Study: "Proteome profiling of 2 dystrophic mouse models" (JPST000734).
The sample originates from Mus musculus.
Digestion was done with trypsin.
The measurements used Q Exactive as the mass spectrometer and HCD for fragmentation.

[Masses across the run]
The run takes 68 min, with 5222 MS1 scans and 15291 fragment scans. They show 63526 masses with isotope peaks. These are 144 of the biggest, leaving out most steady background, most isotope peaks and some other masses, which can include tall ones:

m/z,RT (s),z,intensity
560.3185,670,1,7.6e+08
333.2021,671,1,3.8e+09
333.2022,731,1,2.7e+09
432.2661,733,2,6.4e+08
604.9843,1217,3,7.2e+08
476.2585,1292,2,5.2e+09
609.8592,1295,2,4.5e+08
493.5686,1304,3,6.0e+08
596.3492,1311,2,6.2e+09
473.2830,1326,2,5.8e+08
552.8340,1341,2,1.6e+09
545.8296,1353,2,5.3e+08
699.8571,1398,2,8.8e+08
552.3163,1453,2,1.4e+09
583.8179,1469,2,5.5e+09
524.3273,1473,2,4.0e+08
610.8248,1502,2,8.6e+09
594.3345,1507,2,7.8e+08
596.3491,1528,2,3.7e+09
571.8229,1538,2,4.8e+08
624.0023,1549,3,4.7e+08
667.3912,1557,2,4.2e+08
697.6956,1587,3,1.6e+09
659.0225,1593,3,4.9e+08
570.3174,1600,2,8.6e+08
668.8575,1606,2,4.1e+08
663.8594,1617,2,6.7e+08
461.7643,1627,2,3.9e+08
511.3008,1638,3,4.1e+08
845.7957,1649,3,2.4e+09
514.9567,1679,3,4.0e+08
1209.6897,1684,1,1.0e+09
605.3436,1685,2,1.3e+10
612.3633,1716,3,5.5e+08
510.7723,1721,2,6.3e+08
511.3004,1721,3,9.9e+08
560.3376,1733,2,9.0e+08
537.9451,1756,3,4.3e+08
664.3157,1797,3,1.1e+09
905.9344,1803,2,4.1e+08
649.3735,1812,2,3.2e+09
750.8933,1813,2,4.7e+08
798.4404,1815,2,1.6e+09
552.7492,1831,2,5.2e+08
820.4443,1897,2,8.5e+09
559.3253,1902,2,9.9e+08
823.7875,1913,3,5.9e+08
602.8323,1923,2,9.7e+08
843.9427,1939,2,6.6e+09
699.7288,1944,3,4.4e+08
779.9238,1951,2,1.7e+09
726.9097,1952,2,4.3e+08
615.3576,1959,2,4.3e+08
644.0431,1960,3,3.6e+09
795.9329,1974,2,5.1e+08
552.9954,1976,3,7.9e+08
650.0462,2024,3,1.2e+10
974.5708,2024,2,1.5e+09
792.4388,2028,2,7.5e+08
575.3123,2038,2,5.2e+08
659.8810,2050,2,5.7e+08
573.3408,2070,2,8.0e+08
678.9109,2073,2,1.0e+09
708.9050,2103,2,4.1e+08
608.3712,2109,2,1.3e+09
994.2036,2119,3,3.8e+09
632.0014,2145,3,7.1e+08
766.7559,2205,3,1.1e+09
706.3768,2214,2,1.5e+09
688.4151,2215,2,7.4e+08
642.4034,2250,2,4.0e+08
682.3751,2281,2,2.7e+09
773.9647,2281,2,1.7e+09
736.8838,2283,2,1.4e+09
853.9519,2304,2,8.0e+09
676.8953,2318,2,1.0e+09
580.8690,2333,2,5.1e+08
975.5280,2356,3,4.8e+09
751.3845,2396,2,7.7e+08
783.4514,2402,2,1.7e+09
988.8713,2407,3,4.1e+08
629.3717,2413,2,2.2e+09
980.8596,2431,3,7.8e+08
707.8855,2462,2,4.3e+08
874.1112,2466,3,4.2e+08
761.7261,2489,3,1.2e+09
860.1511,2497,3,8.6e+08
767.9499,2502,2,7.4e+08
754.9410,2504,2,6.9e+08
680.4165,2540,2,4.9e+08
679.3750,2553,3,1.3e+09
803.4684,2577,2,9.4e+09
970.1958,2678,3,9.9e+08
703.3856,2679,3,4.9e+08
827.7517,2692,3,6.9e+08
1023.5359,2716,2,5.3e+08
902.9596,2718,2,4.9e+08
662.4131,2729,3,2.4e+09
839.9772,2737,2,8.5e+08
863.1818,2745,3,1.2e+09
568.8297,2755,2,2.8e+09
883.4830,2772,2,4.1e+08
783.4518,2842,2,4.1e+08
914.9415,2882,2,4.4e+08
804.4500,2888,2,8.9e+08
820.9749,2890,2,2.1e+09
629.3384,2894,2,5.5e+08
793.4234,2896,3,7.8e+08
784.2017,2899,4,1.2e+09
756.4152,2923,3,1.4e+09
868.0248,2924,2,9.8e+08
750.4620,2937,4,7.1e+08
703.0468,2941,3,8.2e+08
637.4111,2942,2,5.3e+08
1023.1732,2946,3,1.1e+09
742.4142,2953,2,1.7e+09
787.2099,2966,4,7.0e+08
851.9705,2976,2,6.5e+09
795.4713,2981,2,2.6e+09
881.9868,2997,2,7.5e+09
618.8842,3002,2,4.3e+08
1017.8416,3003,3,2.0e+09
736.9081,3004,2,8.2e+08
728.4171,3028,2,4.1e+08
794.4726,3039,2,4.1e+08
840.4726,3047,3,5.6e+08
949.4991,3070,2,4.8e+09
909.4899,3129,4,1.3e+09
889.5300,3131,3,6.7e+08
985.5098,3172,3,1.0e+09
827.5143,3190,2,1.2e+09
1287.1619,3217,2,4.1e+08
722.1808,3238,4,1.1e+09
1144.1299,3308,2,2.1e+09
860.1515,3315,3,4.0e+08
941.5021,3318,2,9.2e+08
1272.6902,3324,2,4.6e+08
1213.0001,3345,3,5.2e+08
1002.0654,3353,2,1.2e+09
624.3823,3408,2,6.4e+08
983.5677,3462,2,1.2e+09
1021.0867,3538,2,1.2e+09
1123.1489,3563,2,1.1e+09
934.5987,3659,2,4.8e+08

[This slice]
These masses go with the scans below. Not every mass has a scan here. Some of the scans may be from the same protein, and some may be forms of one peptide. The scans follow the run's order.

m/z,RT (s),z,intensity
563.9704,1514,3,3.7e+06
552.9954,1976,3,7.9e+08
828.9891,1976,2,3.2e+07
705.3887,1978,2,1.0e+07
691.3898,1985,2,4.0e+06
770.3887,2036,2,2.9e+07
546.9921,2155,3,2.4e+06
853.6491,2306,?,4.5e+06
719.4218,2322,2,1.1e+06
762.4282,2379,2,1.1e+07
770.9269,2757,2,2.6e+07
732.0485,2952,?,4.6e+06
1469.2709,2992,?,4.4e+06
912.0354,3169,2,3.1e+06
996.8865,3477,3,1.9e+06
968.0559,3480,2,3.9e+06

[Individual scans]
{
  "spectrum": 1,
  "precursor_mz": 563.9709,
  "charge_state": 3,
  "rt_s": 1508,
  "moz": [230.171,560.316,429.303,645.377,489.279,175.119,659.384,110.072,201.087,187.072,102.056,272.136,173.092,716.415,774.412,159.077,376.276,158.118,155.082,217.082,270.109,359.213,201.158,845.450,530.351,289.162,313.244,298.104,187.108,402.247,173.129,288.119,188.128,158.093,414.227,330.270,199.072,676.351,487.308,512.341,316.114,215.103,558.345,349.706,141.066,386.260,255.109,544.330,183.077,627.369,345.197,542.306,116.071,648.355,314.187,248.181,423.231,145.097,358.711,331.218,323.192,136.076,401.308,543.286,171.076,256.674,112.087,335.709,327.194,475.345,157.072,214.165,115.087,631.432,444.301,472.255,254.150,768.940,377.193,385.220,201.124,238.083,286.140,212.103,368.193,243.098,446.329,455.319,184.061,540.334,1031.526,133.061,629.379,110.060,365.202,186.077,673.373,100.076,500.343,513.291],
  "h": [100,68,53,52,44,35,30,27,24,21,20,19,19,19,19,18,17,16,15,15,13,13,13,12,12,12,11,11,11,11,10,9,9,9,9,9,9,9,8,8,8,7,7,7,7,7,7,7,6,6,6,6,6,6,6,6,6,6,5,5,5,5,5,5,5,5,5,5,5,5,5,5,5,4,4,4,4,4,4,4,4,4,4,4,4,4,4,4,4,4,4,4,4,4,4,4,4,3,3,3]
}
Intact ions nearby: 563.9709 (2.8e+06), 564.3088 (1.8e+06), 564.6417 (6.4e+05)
Leading candidate: none found

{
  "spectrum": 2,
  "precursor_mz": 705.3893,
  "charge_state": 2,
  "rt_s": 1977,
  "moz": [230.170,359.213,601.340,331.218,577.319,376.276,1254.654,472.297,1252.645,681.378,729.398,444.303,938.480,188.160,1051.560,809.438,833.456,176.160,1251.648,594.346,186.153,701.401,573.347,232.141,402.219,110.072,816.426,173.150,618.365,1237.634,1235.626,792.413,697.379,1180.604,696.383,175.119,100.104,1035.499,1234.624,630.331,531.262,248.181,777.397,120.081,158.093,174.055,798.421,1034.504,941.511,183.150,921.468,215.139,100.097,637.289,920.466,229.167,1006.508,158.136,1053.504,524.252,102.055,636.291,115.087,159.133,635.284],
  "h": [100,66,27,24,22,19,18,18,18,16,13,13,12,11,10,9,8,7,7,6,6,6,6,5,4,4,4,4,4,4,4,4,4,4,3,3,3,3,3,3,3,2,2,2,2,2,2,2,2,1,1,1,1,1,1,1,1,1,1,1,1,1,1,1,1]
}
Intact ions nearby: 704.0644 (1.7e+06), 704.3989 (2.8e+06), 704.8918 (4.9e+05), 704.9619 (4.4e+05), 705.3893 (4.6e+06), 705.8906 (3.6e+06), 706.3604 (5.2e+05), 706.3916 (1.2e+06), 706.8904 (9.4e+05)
Leading candidate: [TMT6plex]-EIEQSW[Dioxidation]K[TMT6plex] 90%
Source protein: Alpha-protein kinase 3 (Alpk3, Q924C5)
Fragment assignments:
| m/z | ion |
|---|---|
| 376.276 | y1 |
| 594.346 | y2 |
| 681.378 | y3 |
| 809.438 | y4 |
| 938.480 | y5 |
| 1051.560 | y6 |
| 359.213 | b1 |
| 472.297 | b2 |
| 601.340 | b3 |
| 729.398 | b4 |
| 816.426 | b5 |
| 1034.504 | b6 |
| 577.319 | y2-NH3 |
| 792.413 | y4-NH3 |
| 920.466 | y5-H2O |
| 798.421 | b5-H2O |
| 331.218 | a1 |
| 444.303 | a2 |
| 573.347 | a3 |
| 701.401 | a4 |
| 1006.508 | a6 |
| 696.383 | precursor-H2O++ |
| 102.055 | E immonium |
| 230.170 | intact tag |
| 921.468 | y5-H2O isotope |
| 1035.499 | b6 isotope |

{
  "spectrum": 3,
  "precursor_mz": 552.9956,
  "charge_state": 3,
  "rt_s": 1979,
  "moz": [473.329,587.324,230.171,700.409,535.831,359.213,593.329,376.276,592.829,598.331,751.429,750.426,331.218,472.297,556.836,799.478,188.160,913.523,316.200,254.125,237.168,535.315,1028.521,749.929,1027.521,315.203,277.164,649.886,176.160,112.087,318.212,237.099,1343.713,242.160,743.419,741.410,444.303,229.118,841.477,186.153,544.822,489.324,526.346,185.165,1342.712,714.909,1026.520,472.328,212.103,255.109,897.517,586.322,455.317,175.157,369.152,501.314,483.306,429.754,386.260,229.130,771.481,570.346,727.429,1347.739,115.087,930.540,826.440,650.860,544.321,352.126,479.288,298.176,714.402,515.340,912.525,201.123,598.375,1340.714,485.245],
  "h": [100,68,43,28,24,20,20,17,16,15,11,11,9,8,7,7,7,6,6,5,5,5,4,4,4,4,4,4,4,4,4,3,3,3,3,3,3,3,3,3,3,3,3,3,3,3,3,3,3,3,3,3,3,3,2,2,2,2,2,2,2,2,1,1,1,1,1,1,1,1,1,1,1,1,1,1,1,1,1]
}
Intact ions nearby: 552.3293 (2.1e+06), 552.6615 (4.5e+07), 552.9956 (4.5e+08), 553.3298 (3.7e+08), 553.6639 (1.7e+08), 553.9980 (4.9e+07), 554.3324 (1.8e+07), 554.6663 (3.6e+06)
Leading candidate: [TMT6plex]-EIDLVNRDPK[TMT6plex] 99%
Source protein: Caveolin-1 (Cav1, P49817) (or a close relative)
Fragment assignments:
| m/z | ion |
|---|---|
| 376.276 | y1 |
| 473.329 | y2 |
| 237.168 | y2++ |
| 429.754 | y5++ |
| 479.288 | y6++ |
| 535.831 | y7++ |
| 649.886 | y9++ |
| 359.213 | b1 |
| 472.297 | b2 |
| 587.324 | b3 |
| 700.409 | b4 |
| 799.478 | b5 |
| 913.523 | b6 |
| 535.315 | b7++ |
| 592.829 | b8++ |
| 455.317 | y2-H2O |
| 570.346 | y3-H2O |
| 727.429 | y4-NH3 |
| 841.477 | y5-NH3 |
| 331.218 | a1 |
| 444.303 | a2 |
| 771.481 | a5 |
| 201.123 | ID-CO internal |
| 229.118 | ID internal |
| 483.306 | LVNR internal |
| 485.245 | VNRD internal |
| 112.087 | R-NH3 immonium |
| 230.171 | intact tag |
| 593.329 | b8++ isotope |

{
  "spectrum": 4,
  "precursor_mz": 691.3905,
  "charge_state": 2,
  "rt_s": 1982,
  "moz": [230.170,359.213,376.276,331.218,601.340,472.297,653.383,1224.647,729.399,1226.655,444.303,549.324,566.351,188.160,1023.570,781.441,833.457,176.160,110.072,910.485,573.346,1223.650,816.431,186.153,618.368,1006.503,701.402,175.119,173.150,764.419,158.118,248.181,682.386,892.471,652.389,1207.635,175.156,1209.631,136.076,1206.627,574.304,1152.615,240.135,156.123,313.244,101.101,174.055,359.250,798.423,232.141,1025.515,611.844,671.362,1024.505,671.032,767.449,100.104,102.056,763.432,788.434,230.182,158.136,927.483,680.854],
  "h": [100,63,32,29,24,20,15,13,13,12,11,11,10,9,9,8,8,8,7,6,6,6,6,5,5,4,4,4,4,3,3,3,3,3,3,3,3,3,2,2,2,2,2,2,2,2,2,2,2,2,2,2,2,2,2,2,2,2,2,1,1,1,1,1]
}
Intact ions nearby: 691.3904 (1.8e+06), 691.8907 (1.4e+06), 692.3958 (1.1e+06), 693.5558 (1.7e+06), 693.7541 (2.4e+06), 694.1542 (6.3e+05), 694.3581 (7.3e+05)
Relative to scan 2, this peptide measures about 28.00 Da lighter. The peaks in common include scan 2's b1, b2, b3, b4, b5 and y1. Shifted by that mass: scan 2's b6 to 1006.503, y2 to 566.351, y3 to 653.383, y4 to 781.441, y5 to 910.485.
Leading candidate: [TMT6plex]-EIEQSW[Trp->Kynurenin]K[TMT6plex] 90%
Source protein: Alpha-protein kinase 3 (Alpk3, Q924C5)
Fragment assignments:
| m/z | ion |
|---|---|
| 376.276 | y1 |
| 566.351 | y2 |
| 653.383 | y3 |
| 781.441 | y4 |
| 910.485 | y5 |
| 1023.570 | y6 |
| 359.213 | b1 |
| 472.297 | b2 |
| 601.340 | b3 |
| 729.399 | b4 |
| 816.431 | b5 |
| 1006.503 | b6 |
| 359.250 | y1-NH3 |
| 549.324 | y2-NH3 |
| 763.432 | y4-H2O |
| 764.419 | y4-NH3 |
| 892.471 | y5-H2O |
| 798.423 | b5-H2O |
| 331.218 | a1 |
| 444.303 | a2 |
| 573.346 | a3 |
| 701.402 | a4 |
| 788.434 | a5 |
| 682.386 | precursor-H2O++ |
| 102.056 | E immonium |
| 230.170 | intact tag |

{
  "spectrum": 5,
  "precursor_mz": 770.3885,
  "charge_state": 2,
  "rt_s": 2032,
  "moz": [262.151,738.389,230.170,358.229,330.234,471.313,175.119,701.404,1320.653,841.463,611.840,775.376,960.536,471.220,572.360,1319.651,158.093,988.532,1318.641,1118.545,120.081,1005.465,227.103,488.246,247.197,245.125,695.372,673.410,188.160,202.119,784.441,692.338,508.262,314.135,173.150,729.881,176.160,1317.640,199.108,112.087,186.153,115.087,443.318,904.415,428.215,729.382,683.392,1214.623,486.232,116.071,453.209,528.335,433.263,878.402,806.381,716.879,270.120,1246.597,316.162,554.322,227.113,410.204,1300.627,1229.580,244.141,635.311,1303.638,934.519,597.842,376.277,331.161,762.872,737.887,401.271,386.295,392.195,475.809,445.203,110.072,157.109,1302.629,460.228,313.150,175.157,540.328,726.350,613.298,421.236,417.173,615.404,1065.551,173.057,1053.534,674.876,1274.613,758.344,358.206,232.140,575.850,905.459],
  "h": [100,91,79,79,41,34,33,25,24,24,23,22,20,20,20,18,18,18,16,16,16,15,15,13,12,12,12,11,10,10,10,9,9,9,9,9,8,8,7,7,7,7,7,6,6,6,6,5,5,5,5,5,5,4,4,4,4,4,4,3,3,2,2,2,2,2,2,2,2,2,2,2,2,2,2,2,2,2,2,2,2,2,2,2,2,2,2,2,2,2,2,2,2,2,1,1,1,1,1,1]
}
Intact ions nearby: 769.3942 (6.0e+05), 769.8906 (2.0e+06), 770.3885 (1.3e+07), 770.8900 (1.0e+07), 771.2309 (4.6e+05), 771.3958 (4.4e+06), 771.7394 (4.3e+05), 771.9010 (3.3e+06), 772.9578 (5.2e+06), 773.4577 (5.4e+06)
Leading candidate: [TMT6plex]-QLTEM[Oxidation]GFPESR 99%
Source protein: Ubiquitin-associated domain-containing protein 1 (Ubac1, Q8VDI7)
Fragment assignments:
| m/z | ion |
|---|---|
| 175.119 | y1 |
| 262.151 | y2 |
| 488.246 | y4 |
| 635.311 | y5 |
| 692.338 | y6 |
| 358.229 | b1 |
| 471.313 | b2 |
| 572.360 | b3 |
| 701.404 | b4 |
| 905.459 | b6 |
| 157.109 | y1-H2O |
| 158.093 | y1-NH3 |
| 244.141 | y2-H2O |
| 245.125 | y2-NH3 |
| 471.220 | y4-NH3 |
| 775.376 | y7-CH4SO |
| 904.415 | y8-CH4SO |
| 1005.465 | y9-CH4SO |
| 1118.545 | y10-CH4SO |
| 683.392 | b4-H2O |
| 784.441 | b5-CH4SO |
| 841.463 | b6-CH4SO |
| 988.532 | b7-CH4SO |
| 1214.623 | b9-CH4SO |
| 330.234 | a1 |
| 443.318 | a2 |
| 673.410 | a4 |
| 738.389 | precursor-CH4SO++ |
| 314.135 | PES internal |
| 112.087 | R-NH3 immonium |
| 120.081 | F immonium |
| 230.170 | intact tag |

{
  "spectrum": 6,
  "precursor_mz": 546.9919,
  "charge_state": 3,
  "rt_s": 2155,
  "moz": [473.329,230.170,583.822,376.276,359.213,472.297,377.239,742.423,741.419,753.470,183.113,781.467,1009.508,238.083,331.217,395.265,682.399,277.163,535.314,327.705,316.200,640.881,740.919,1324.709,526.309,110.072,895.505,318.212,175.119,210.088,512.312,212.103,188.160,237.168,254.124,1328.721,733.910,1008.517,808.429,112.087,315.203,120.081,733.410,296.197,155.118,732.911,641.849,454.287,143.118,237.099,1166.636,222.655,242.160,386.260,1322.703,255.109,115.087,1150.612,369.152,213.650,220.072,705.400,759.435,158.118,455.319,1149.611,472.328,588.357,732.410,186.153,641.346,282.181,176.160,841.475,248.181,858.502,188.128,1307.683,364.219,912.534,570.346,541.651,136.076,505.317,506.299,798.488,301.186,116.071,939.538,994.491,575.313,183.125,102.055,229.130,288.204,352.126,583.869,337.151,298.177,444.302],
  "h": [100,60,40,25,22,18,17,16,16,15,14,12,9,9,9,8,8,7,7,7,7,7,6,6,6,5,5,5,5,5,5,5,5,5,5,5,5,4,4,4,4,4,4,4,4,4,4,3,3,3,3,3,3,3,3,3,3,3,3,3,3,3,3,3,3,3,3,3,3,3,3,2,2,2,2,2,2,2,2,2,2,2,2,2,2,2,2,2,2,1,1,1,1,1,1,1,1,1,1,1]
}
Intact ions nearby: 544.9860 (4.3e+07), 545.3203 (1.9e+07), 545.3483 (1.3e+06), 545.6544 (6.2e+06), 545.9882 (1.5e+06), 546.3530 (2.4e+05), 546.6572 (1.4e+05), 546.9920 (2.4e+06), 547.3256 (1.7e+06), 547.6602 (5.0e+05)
Compared with scan 3, this peptide measures about 18.01 Da lighter. Shared peaks include scan 3's b1, b2, y1, y2 and y2++. Moved by the same mass, divided by the ion's charge: scan 3's b4 to 682.399, b5 to 781.467, b6 to 895.505, b7++ to 526.309, b8++ to 583.822.
Leading candidate: [TMT6plex]-EID[Dehydrated]LVNRDPK[TMT6plex] 85%
Source protein: Caveolin-1 (Cav1, P49817) (or a close relative)
Fragment assignments:
| m/z | ion |
|---|---|
| 376.276 | y1 |
| 473.329 | y2 |
| 237.168 | y2++ |
| 588.357 | y3 |
| 858.502 | y5 |
| 640.881 | y9++ |
| 359.213 | b1 |
| 472.297 | b2 |
| 682.399 | b4 |
| 781.467 | b5 |
| 895.505 | b6 |
| 526.309 | b7++ |
| 1166.636 | b8 |
| 583.822 | b8++ |
| 455.319 | y2-H2O |
| 570.346 | y3-H2O |
| 364.219 | y4-NH3++ |
| 841.475 | y5-NH3 |
| 454.287 | b2-H2O |
| 1149.611 | b8-NH3 |
| 575.313 | b8-NH3++ |
| 331.217 | a1 |
| 444.302 | a2 |
| 753.470 | a5 |
| 102.055 | E immonium |
| 112.087 | R-NH3 immonium |
| 230.170 | intact tag |
| 1150.612 | b8-NH3 isotope |

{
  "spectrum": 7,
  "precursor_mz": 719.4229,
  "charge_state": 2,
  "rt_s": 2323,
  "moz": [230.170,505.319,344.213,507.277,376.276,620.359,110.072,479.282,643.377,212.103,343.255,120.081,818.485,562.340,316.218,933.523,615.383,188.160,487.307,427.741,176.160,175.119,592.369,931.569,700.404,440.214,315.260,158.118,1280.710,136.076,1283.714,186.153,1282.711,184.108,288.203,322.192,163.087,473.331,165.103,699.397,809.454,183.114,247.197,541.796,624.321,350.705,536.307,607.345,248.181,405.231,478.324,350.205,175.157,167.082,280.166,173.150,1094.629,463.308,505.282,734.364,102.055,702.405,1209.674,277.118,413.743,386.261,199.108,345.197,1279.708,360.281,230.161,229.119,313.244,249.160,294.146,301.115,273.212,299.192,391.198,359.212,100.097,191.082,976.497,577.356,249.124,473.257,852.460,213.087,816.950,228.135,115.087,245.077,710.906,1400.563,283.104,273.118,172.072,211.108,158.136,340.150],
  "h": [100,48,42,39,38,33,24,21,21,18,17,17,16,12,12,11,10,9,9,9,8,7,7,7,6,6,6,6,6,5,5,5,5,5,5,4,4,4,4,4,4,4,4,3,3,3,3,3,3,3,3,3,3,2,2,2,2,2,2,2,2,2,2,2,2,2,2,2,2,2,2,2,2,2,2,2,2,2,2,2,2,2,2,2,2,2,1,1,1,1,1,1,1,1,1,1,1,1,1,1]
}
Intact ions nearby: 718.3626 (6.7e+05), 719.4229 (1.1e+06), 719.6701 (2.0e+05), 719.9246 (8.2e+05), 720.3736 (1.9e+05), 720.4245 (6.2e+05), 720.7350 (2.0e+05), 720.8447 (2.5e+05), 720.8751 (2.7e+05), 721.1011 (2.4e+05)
Leading candidate: [TMT6plex]-NYIVVDEK[TMT6plex] 99%
Source protein: Unconventional myosin-XVIIIa (Myo18a, Q9JMH9)
Fragment assignments:
| m/z | ion |
|---|---|
| 376.276 | y1 |
| 505.319 | y2 |
| 931.569 | y6 |
| 1094.629 | y7 |
| 344.213 | b1 |
| 507.277 | b2 |
| 620.359 | b3 |
| 933.523 | b6 |
| 487.307 | y2-H2O |
| 702.405 | b4-NH3 |
| 316.218 | a1 |
| 479.282 | a2 |
| 592.369 | a3 |
| 710.906 | precursor-NH3++ |
| 102.055 | E immonium |
| 136.076 | Y immonium |
| 230.170 | intact tag |

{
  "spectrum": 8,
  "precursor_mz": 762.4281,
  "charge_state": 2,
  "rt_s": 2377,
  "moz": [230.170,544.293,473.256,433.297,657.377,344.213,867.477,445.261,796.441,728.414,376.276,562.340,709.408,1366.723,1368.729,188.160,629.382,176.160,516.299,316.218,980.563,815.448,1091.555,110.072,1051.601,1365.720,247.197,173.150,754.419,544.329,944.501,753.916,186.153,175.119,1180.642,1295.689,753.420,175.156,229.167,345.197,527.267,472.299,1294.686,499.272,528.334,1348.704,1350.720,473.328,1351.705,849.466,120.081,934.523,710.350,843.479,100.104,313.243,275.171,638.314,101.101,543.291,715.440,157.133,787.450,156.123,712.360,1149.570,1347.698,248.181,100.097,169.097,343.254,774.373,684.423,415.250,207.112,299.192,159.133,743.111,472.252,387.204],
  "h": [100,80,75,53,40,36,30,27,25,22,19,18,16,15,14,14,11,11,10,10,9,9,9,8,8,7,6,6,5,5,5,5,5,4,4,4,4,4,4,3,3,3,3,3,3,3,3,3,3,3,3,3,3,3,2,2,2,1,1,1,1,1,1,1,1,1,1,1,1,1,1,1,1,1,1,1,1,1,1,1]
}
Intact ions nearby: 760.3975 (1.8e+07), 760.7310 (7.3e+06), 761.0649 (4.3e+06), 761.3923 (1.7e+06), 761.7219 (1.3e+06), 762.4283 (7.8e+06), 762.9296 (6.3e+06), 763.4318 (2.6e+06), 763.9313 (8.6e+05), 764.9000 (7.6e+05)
Leading candidate: [TMT6plex]-NEAIASFEGK[TMT6plex] 99%
Source protein: RUN and FYVE domain-containing protein 1 (Rufy1, Q8BIJ7)
Fragment assignments:
| m/z | ion |
|---|---|
| 376.276 | y1 |
| 433.297 | y2 |
| 562.340 | y3 |
| 709.408 | y4 |
| 796.441 | y5 |
| 867.477 | y6 |
| 980.563 | y7 |
| 1051.601 | y8 |
| 1180.642 | y9 |
| 344.213 | b1 |
| 473.256 | b2 |
| 544.293 | b3 |
| 657.377 | b4 |
| 728.414 | b5 |
| 815.448 | b6 |
| 1091.555 | b8 |
| 544.329 | y3-H2O |
| 849.466 | y6-H2O |
| 527.267 | b3-NH3 |
| 944.501 | b7-H2O |
| 316.218 | a1 |
| 445.261 | a2 |
| 516.299 | a3 |
| 629.382 | a4 |
| 787.450 | a6 |
| 753.420 | precursor-H2O++ |
| 753.916 | precursor-NH3++ |
| 120.081 | F immonium |
| 230.170 | intact tag |
| 754.419 | precursor-NH3++ isotope |

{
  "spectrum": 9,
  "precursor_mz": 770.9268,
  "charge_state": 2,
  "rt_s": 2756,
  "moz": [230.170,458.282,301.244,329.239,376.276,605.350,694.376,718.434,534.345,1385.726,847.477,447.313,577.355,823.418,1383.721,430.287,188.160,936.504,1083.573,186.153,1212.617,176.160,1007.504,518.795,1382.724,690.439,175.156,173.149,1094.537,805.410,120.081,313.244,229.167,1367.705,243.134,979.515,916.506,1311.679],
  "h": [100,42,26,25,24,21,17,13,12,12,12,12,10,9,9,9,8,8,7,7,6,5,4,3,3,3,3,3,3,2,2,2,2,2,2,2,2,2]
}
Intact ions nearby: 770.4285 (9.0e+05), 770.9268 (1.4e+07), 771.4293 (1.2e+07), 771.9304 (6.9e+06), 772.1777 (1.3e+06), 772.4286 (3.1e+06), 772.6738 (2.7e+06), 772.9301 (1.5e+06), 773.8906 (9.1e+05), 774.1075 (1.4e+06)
Leading candidate: [TMT6plex]-VEFLEC[Carbamidomethyl]SAK[TMT6plex] 99%
Source protein: Signal recognition particle receptor subunit beta (Srprb, P47758)
Fragment assignments:
| m/z | ion |
|---|---|
| 376.276 | y1 |
| 447.313 | y2 |
| 534.345 | y3 |
| 694.376 | y4 |
| 823.418 | y5 |
| 936.504 | y6 |
| 1083.573 | y7 |
| 1212.617 | y8 |
| 329.239 | b1 |
| 458.282 | b2 |
| 605.350 | b3 |
| 718.434 | b4 |
| 847.477 | b5 |
| 1007.504 | b6 |
| 1094.537 | b7 |
| 805.410 | y5-H2O |
| 301.244 | a1 |
| 430.287 | a2 |
| 577.355 | a3 |
| 690.439 | a4 |
| 979.515 | a6 |
| 243.134 | LE internal |
| 120.081 | F immonium |
| 230.170 | intact tag |

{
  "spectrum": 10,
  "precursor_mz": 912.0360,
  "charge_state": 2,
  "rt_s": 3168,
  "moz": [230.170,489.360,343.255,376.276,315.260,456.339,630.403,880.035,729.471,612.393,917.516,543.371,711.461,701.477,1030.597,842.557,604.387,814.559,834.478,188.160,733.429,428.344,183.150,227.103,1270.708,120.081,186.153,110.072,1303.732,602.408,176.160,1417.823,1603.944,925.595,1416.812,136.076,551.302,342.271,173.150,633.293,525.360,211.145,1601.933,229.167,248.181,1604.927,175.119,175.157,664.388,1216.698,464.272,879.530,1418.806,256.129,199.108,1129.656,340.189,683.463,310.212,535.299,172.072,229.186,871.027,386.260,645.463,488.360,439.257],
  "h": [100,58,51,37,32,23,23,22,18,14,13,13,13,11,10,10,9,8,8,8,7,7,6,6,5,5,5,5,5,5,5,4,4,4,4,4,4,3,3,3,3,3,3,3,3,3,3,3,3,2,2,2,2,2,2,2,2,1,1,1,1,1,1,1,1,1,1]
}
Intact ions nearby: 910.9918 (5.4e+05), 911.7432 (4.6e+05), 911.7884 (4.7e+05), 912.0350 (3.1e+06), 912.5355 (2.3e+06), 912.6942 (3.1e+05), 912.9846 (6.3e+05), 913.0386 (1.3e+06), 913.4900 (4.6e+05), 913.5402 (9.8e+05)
Leading candidate: [TMT6plex]-IISSVIM[Oxidation]TEDIK[TMT6plex] 99%
Source protein: Eukaryotic translation initiation factor 4 gamma 1 (Eif4g1, Q6NZJ6)
Fragment assignments:
| m/z | ion |
|---|---|
| 376.276 | y1 |
| 489.360 | y2 |
| 604.387 | y3 |
| 733.429 | y4 |
| 834.478 | y5 |
| 343.255 | b1 |
| 456.339 | b2 |
| 543.371 | b3 |
| 630.403 | b4 |
| 729.471 | b5 |
| 842.557 | b6 |
| 917.516 | y6-CH4SO |
| 1030.597 | y7-CH4SO |
| 1216.698 | y9-CH4SO |
| 1303.732 | y10-CH4SO |
| 1416.812 | y11-CH4SO |
| 525.360 | b3-H2O |
| 612.393 | b4-H2O |
| 711.461 | b5-H2O |
| 925.595 | b7-CH4SO |
| 1270.708 | b10-CH4SO |
| 315.260 | a1 |
| 428.344 | a2 |
| 602.408 | a4 |
| 701.477 | a5 |
| 814.559 | a6 |
| 880.035 | precursor-CH4SO++ |
| 230.170 | intact tag |
| 1417.823 | y11-CH4SO isotope |

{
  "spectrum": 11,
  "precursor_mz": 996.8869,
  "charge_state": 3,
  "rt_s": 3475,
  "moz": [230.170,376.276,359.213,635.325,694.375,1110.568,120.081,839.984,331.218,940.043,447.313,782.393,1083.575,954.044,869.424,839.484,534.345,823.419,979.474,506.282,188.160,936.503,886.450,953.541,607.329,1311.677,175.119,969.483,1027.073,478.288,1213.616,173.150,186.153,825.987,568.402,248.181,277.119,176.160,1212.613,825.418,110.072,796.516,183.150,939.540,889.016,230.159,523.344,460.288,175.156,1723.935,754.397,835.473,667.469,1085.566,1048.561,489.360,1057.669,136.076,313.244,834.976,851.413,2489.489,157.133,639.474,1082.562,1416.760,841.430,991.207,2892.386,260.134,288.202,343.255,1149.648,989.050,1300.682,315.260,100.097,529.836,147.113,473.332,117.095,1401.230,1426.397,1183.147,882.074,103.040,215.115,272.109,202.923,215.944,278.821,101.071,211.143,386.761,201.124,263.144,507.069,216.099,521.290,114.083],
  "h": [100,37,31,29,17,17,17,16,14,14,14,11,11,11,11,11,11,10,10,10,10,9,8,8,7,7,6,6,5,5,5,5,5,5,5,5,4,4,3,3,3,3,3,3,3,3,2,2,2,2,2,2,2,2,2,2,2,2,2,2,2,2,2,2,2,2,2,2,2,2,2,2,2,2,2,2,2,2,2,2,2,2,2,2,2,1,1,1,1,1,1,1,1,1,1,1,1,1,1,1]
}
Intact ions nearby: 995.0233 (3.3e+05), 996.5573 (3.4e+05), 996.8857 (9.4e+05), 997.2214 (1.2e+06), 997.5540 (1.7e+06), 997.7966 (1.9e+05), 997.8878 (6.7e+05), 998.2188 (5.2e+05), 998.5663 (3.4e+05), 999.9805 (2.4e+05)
Relative to scan 9, the neutral mass is about 1447.80 Da heavier. Recurring here: that scan's y1, y2, y3, y4, y5, y6, y7 and y8.
Leading candidate: [TMT6plex]-EFEFSQLPLK[TMT6plex]VEFLEC[Carbamidomethyl]SAK[TMT6plex] 99%
Source protein: Signal recognition particle receptor subunit beta (Srprb, P47758)
Fragment assignments:
| m/z | ion |
|---|---|
| 376.276 | y1 |
| 447.313 | y2 |
| 534.345 | y3 |
| 694.375 | y4 |
| 823.419 | y5 |
| 936.503 | y6 |
| 1083.575 | y7 |
| 1212.613 | y8 |
| 1311.677 | y9 |
| 834.976 | y10++ |
| 940.043 | y12++ |
| 359.213 | b1 |
| 506.282 | b2 |
| 635.325 | b3 |
| 782.393 | b4 |
| 869.424 | b5 |
| 1110.568 | b7 |
| 839.484 | b10++ |
| 889.016 | b11++ |
| 953.541 | b12++ |
| 1027.073 | b13++ |
| 851.413 | b5-H2O |
| 979.474 | b6-H2O |
| 331.218 | a1 |
| 478.288 | a2 |
| 607.329 | a3 |
| 754.397 | a4 |
| 841.430 | a5 |
| 991.207 | precursor-NH3+++ |
| 183.150 | LP-CO internal |
| 211.143 | LP internal |
| 216.099 | SQ internal |
| 277.119 | FE internal |
| 568.402 | PLK[TMT6plex] internal |
| 667.469 | PLK[TMT6plex]V internal |
| 796.516 | PLK[TMT6plex]VE internal |
| 101.071 | Q immonium |
| 120.081 | F immonium |
| 230.170 | intact tag |
| 835.473 | y10++ isotope |
| 839.984 | b10++ isotope |
| 954.044 | b12++ isotope |

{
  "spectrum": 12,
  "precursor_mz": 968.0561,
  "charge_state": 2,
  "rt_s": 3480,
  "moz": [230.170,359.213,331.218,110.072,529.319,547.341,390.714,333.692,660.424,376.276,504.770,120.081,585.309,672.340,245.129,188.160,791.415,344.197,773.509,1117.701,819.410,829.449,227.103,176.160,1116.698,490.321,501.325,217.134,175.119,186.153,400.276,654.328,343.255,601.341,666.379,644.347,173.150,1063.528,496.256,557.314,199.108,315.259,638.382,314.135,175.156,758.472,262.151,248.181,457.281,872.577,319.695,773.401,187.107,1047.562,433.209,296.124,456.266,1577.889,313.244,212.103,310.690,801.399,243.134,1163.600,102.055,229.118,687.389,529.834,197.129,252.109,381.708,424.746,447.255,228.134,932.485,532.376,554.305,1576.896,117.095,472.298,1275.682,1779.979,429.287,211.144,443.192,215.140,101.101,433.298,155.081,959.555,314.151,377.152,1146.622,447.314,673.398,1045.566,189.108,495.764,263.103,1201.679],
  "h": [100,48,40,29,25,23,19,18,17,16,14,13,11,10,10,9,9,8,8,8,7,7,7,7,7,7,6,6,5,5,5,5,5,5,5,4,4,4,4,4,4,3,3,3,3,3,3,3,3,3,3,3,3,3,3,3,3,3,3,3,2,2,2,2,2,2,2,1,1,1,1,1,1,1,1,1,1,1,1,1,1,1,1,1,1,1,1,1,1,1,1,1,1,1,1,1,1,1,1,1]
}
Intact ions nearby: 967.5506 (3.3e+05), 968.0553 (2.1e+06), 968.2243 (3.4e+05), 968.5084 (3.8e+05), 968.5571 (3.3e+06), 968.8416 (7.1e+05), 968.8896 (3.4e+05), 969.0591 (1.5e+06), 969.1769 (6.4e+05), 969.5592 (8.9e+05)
Leading candidate: [TMT6plex]-EPESFPFVILGNK[TMT6plex] 99%
Source protein: Ras-related protein Rab-9A (Rab9a, Q9R0M6)
Fragment assignments:
| m/z | ion |
|---|---|
| 376.276 | y1 |
| 490.321 | y2 |
| 547.341 | y3 |
| 660.424 | y4 |
| 773.509 | y5 |
| 872.577 | y6 |
| 1116.698 | y8 |
| 1576.896 | y12 |
| 359.213 | b1 |
| 456.266 | b2 |
| 585.309 | b3 |
| 672.340 | b4 |
| 819.410 | b5 |
| 1063.528 | b7 |
| 1275.682 | b9 |
| 654.328 | b4-H2O |
| 801.399 | b5-H2O |
| 331.218 | a1 |
| 557.314 | a3 |
| 644.347 | a4 |
| 791.415 | a5 |
| 296.124 | PES-H2O internal |
| 314.135 | PES internal |
| 344.197 | PFV internal |
| 457.281 | PFVI internal |
| 102.055 | E immonium |
| 120.081 | F immonium |
| 230.170 | intact tag |
| 1117.701 | y8 isotope |

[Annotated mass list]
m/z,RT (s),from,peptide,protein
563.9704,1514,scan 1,no label,-
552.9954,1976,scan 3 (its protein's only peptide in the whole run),[TMT6plex]-EIDLVNRDPK[TMT6plex],Cav1 (or a close relative) (rests on one peptide)
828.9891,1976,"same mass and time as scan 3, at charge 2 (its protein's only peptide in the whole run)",[TMT6plex]-EIDLVNRDPK[TMT6plex],Cav1 (or a close relative) (rests on one peptide)
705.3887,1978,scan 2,[TMT6plex]-EIEQSW[Dioxidation]K[TMT6plex],Alpk3
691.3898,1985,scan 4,[TMT6plex]-EIEQSW[Trp->Kynurenin]K[TMT6plex],Alpk3
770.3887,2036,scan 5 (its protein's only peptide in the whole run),[TMT6plex]-QLTEM[Oxidation]GFPESR,Ubac1 (rests on one peptide)
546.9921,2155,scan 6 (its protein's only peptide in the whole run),[TMT6plex]-EID[Dehydrated]LVNRDPK[TMT6plex],Cav1 (or a close relative) (rests on one peptide)
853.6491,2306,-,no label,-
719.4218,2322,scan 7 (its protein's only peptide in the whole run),[TMT6plex]-NYIVVDEK[TMT6plex],Myo18a (rests on one peptide)
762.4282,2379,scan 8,[TMT6plex]-NEAIASFEGK[TMT6plex],Rufy1
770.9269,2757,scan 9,[TMT6plex]-VEFLEC[Carbamidomethyl]SAK[TMT6plex],Srprb
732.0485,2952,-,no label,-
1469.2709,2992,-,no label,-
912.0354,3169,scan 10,[TMT6plex]-IISSVIM[Oxidation]TEDIK[TMT6plex],Eif4g1
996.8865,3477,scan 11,[TMT6plex]-EFEFSQLPLK[TMT6plex]VEFLEC[Carbamidomethyl]SAK[TMT6plex],Srprb
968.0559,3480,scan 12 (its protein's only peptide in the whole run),[TMT6plex]-EPESFPFVILGNK[TMT6plex],Rab9a (rests on one peptide)

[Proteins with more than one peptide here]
- Scans 9 and 11: 2 peptides of Signal recognition particle receptor subunit beta (Srprb, P47758). These scans cover residues 229-247 of its 269 residues.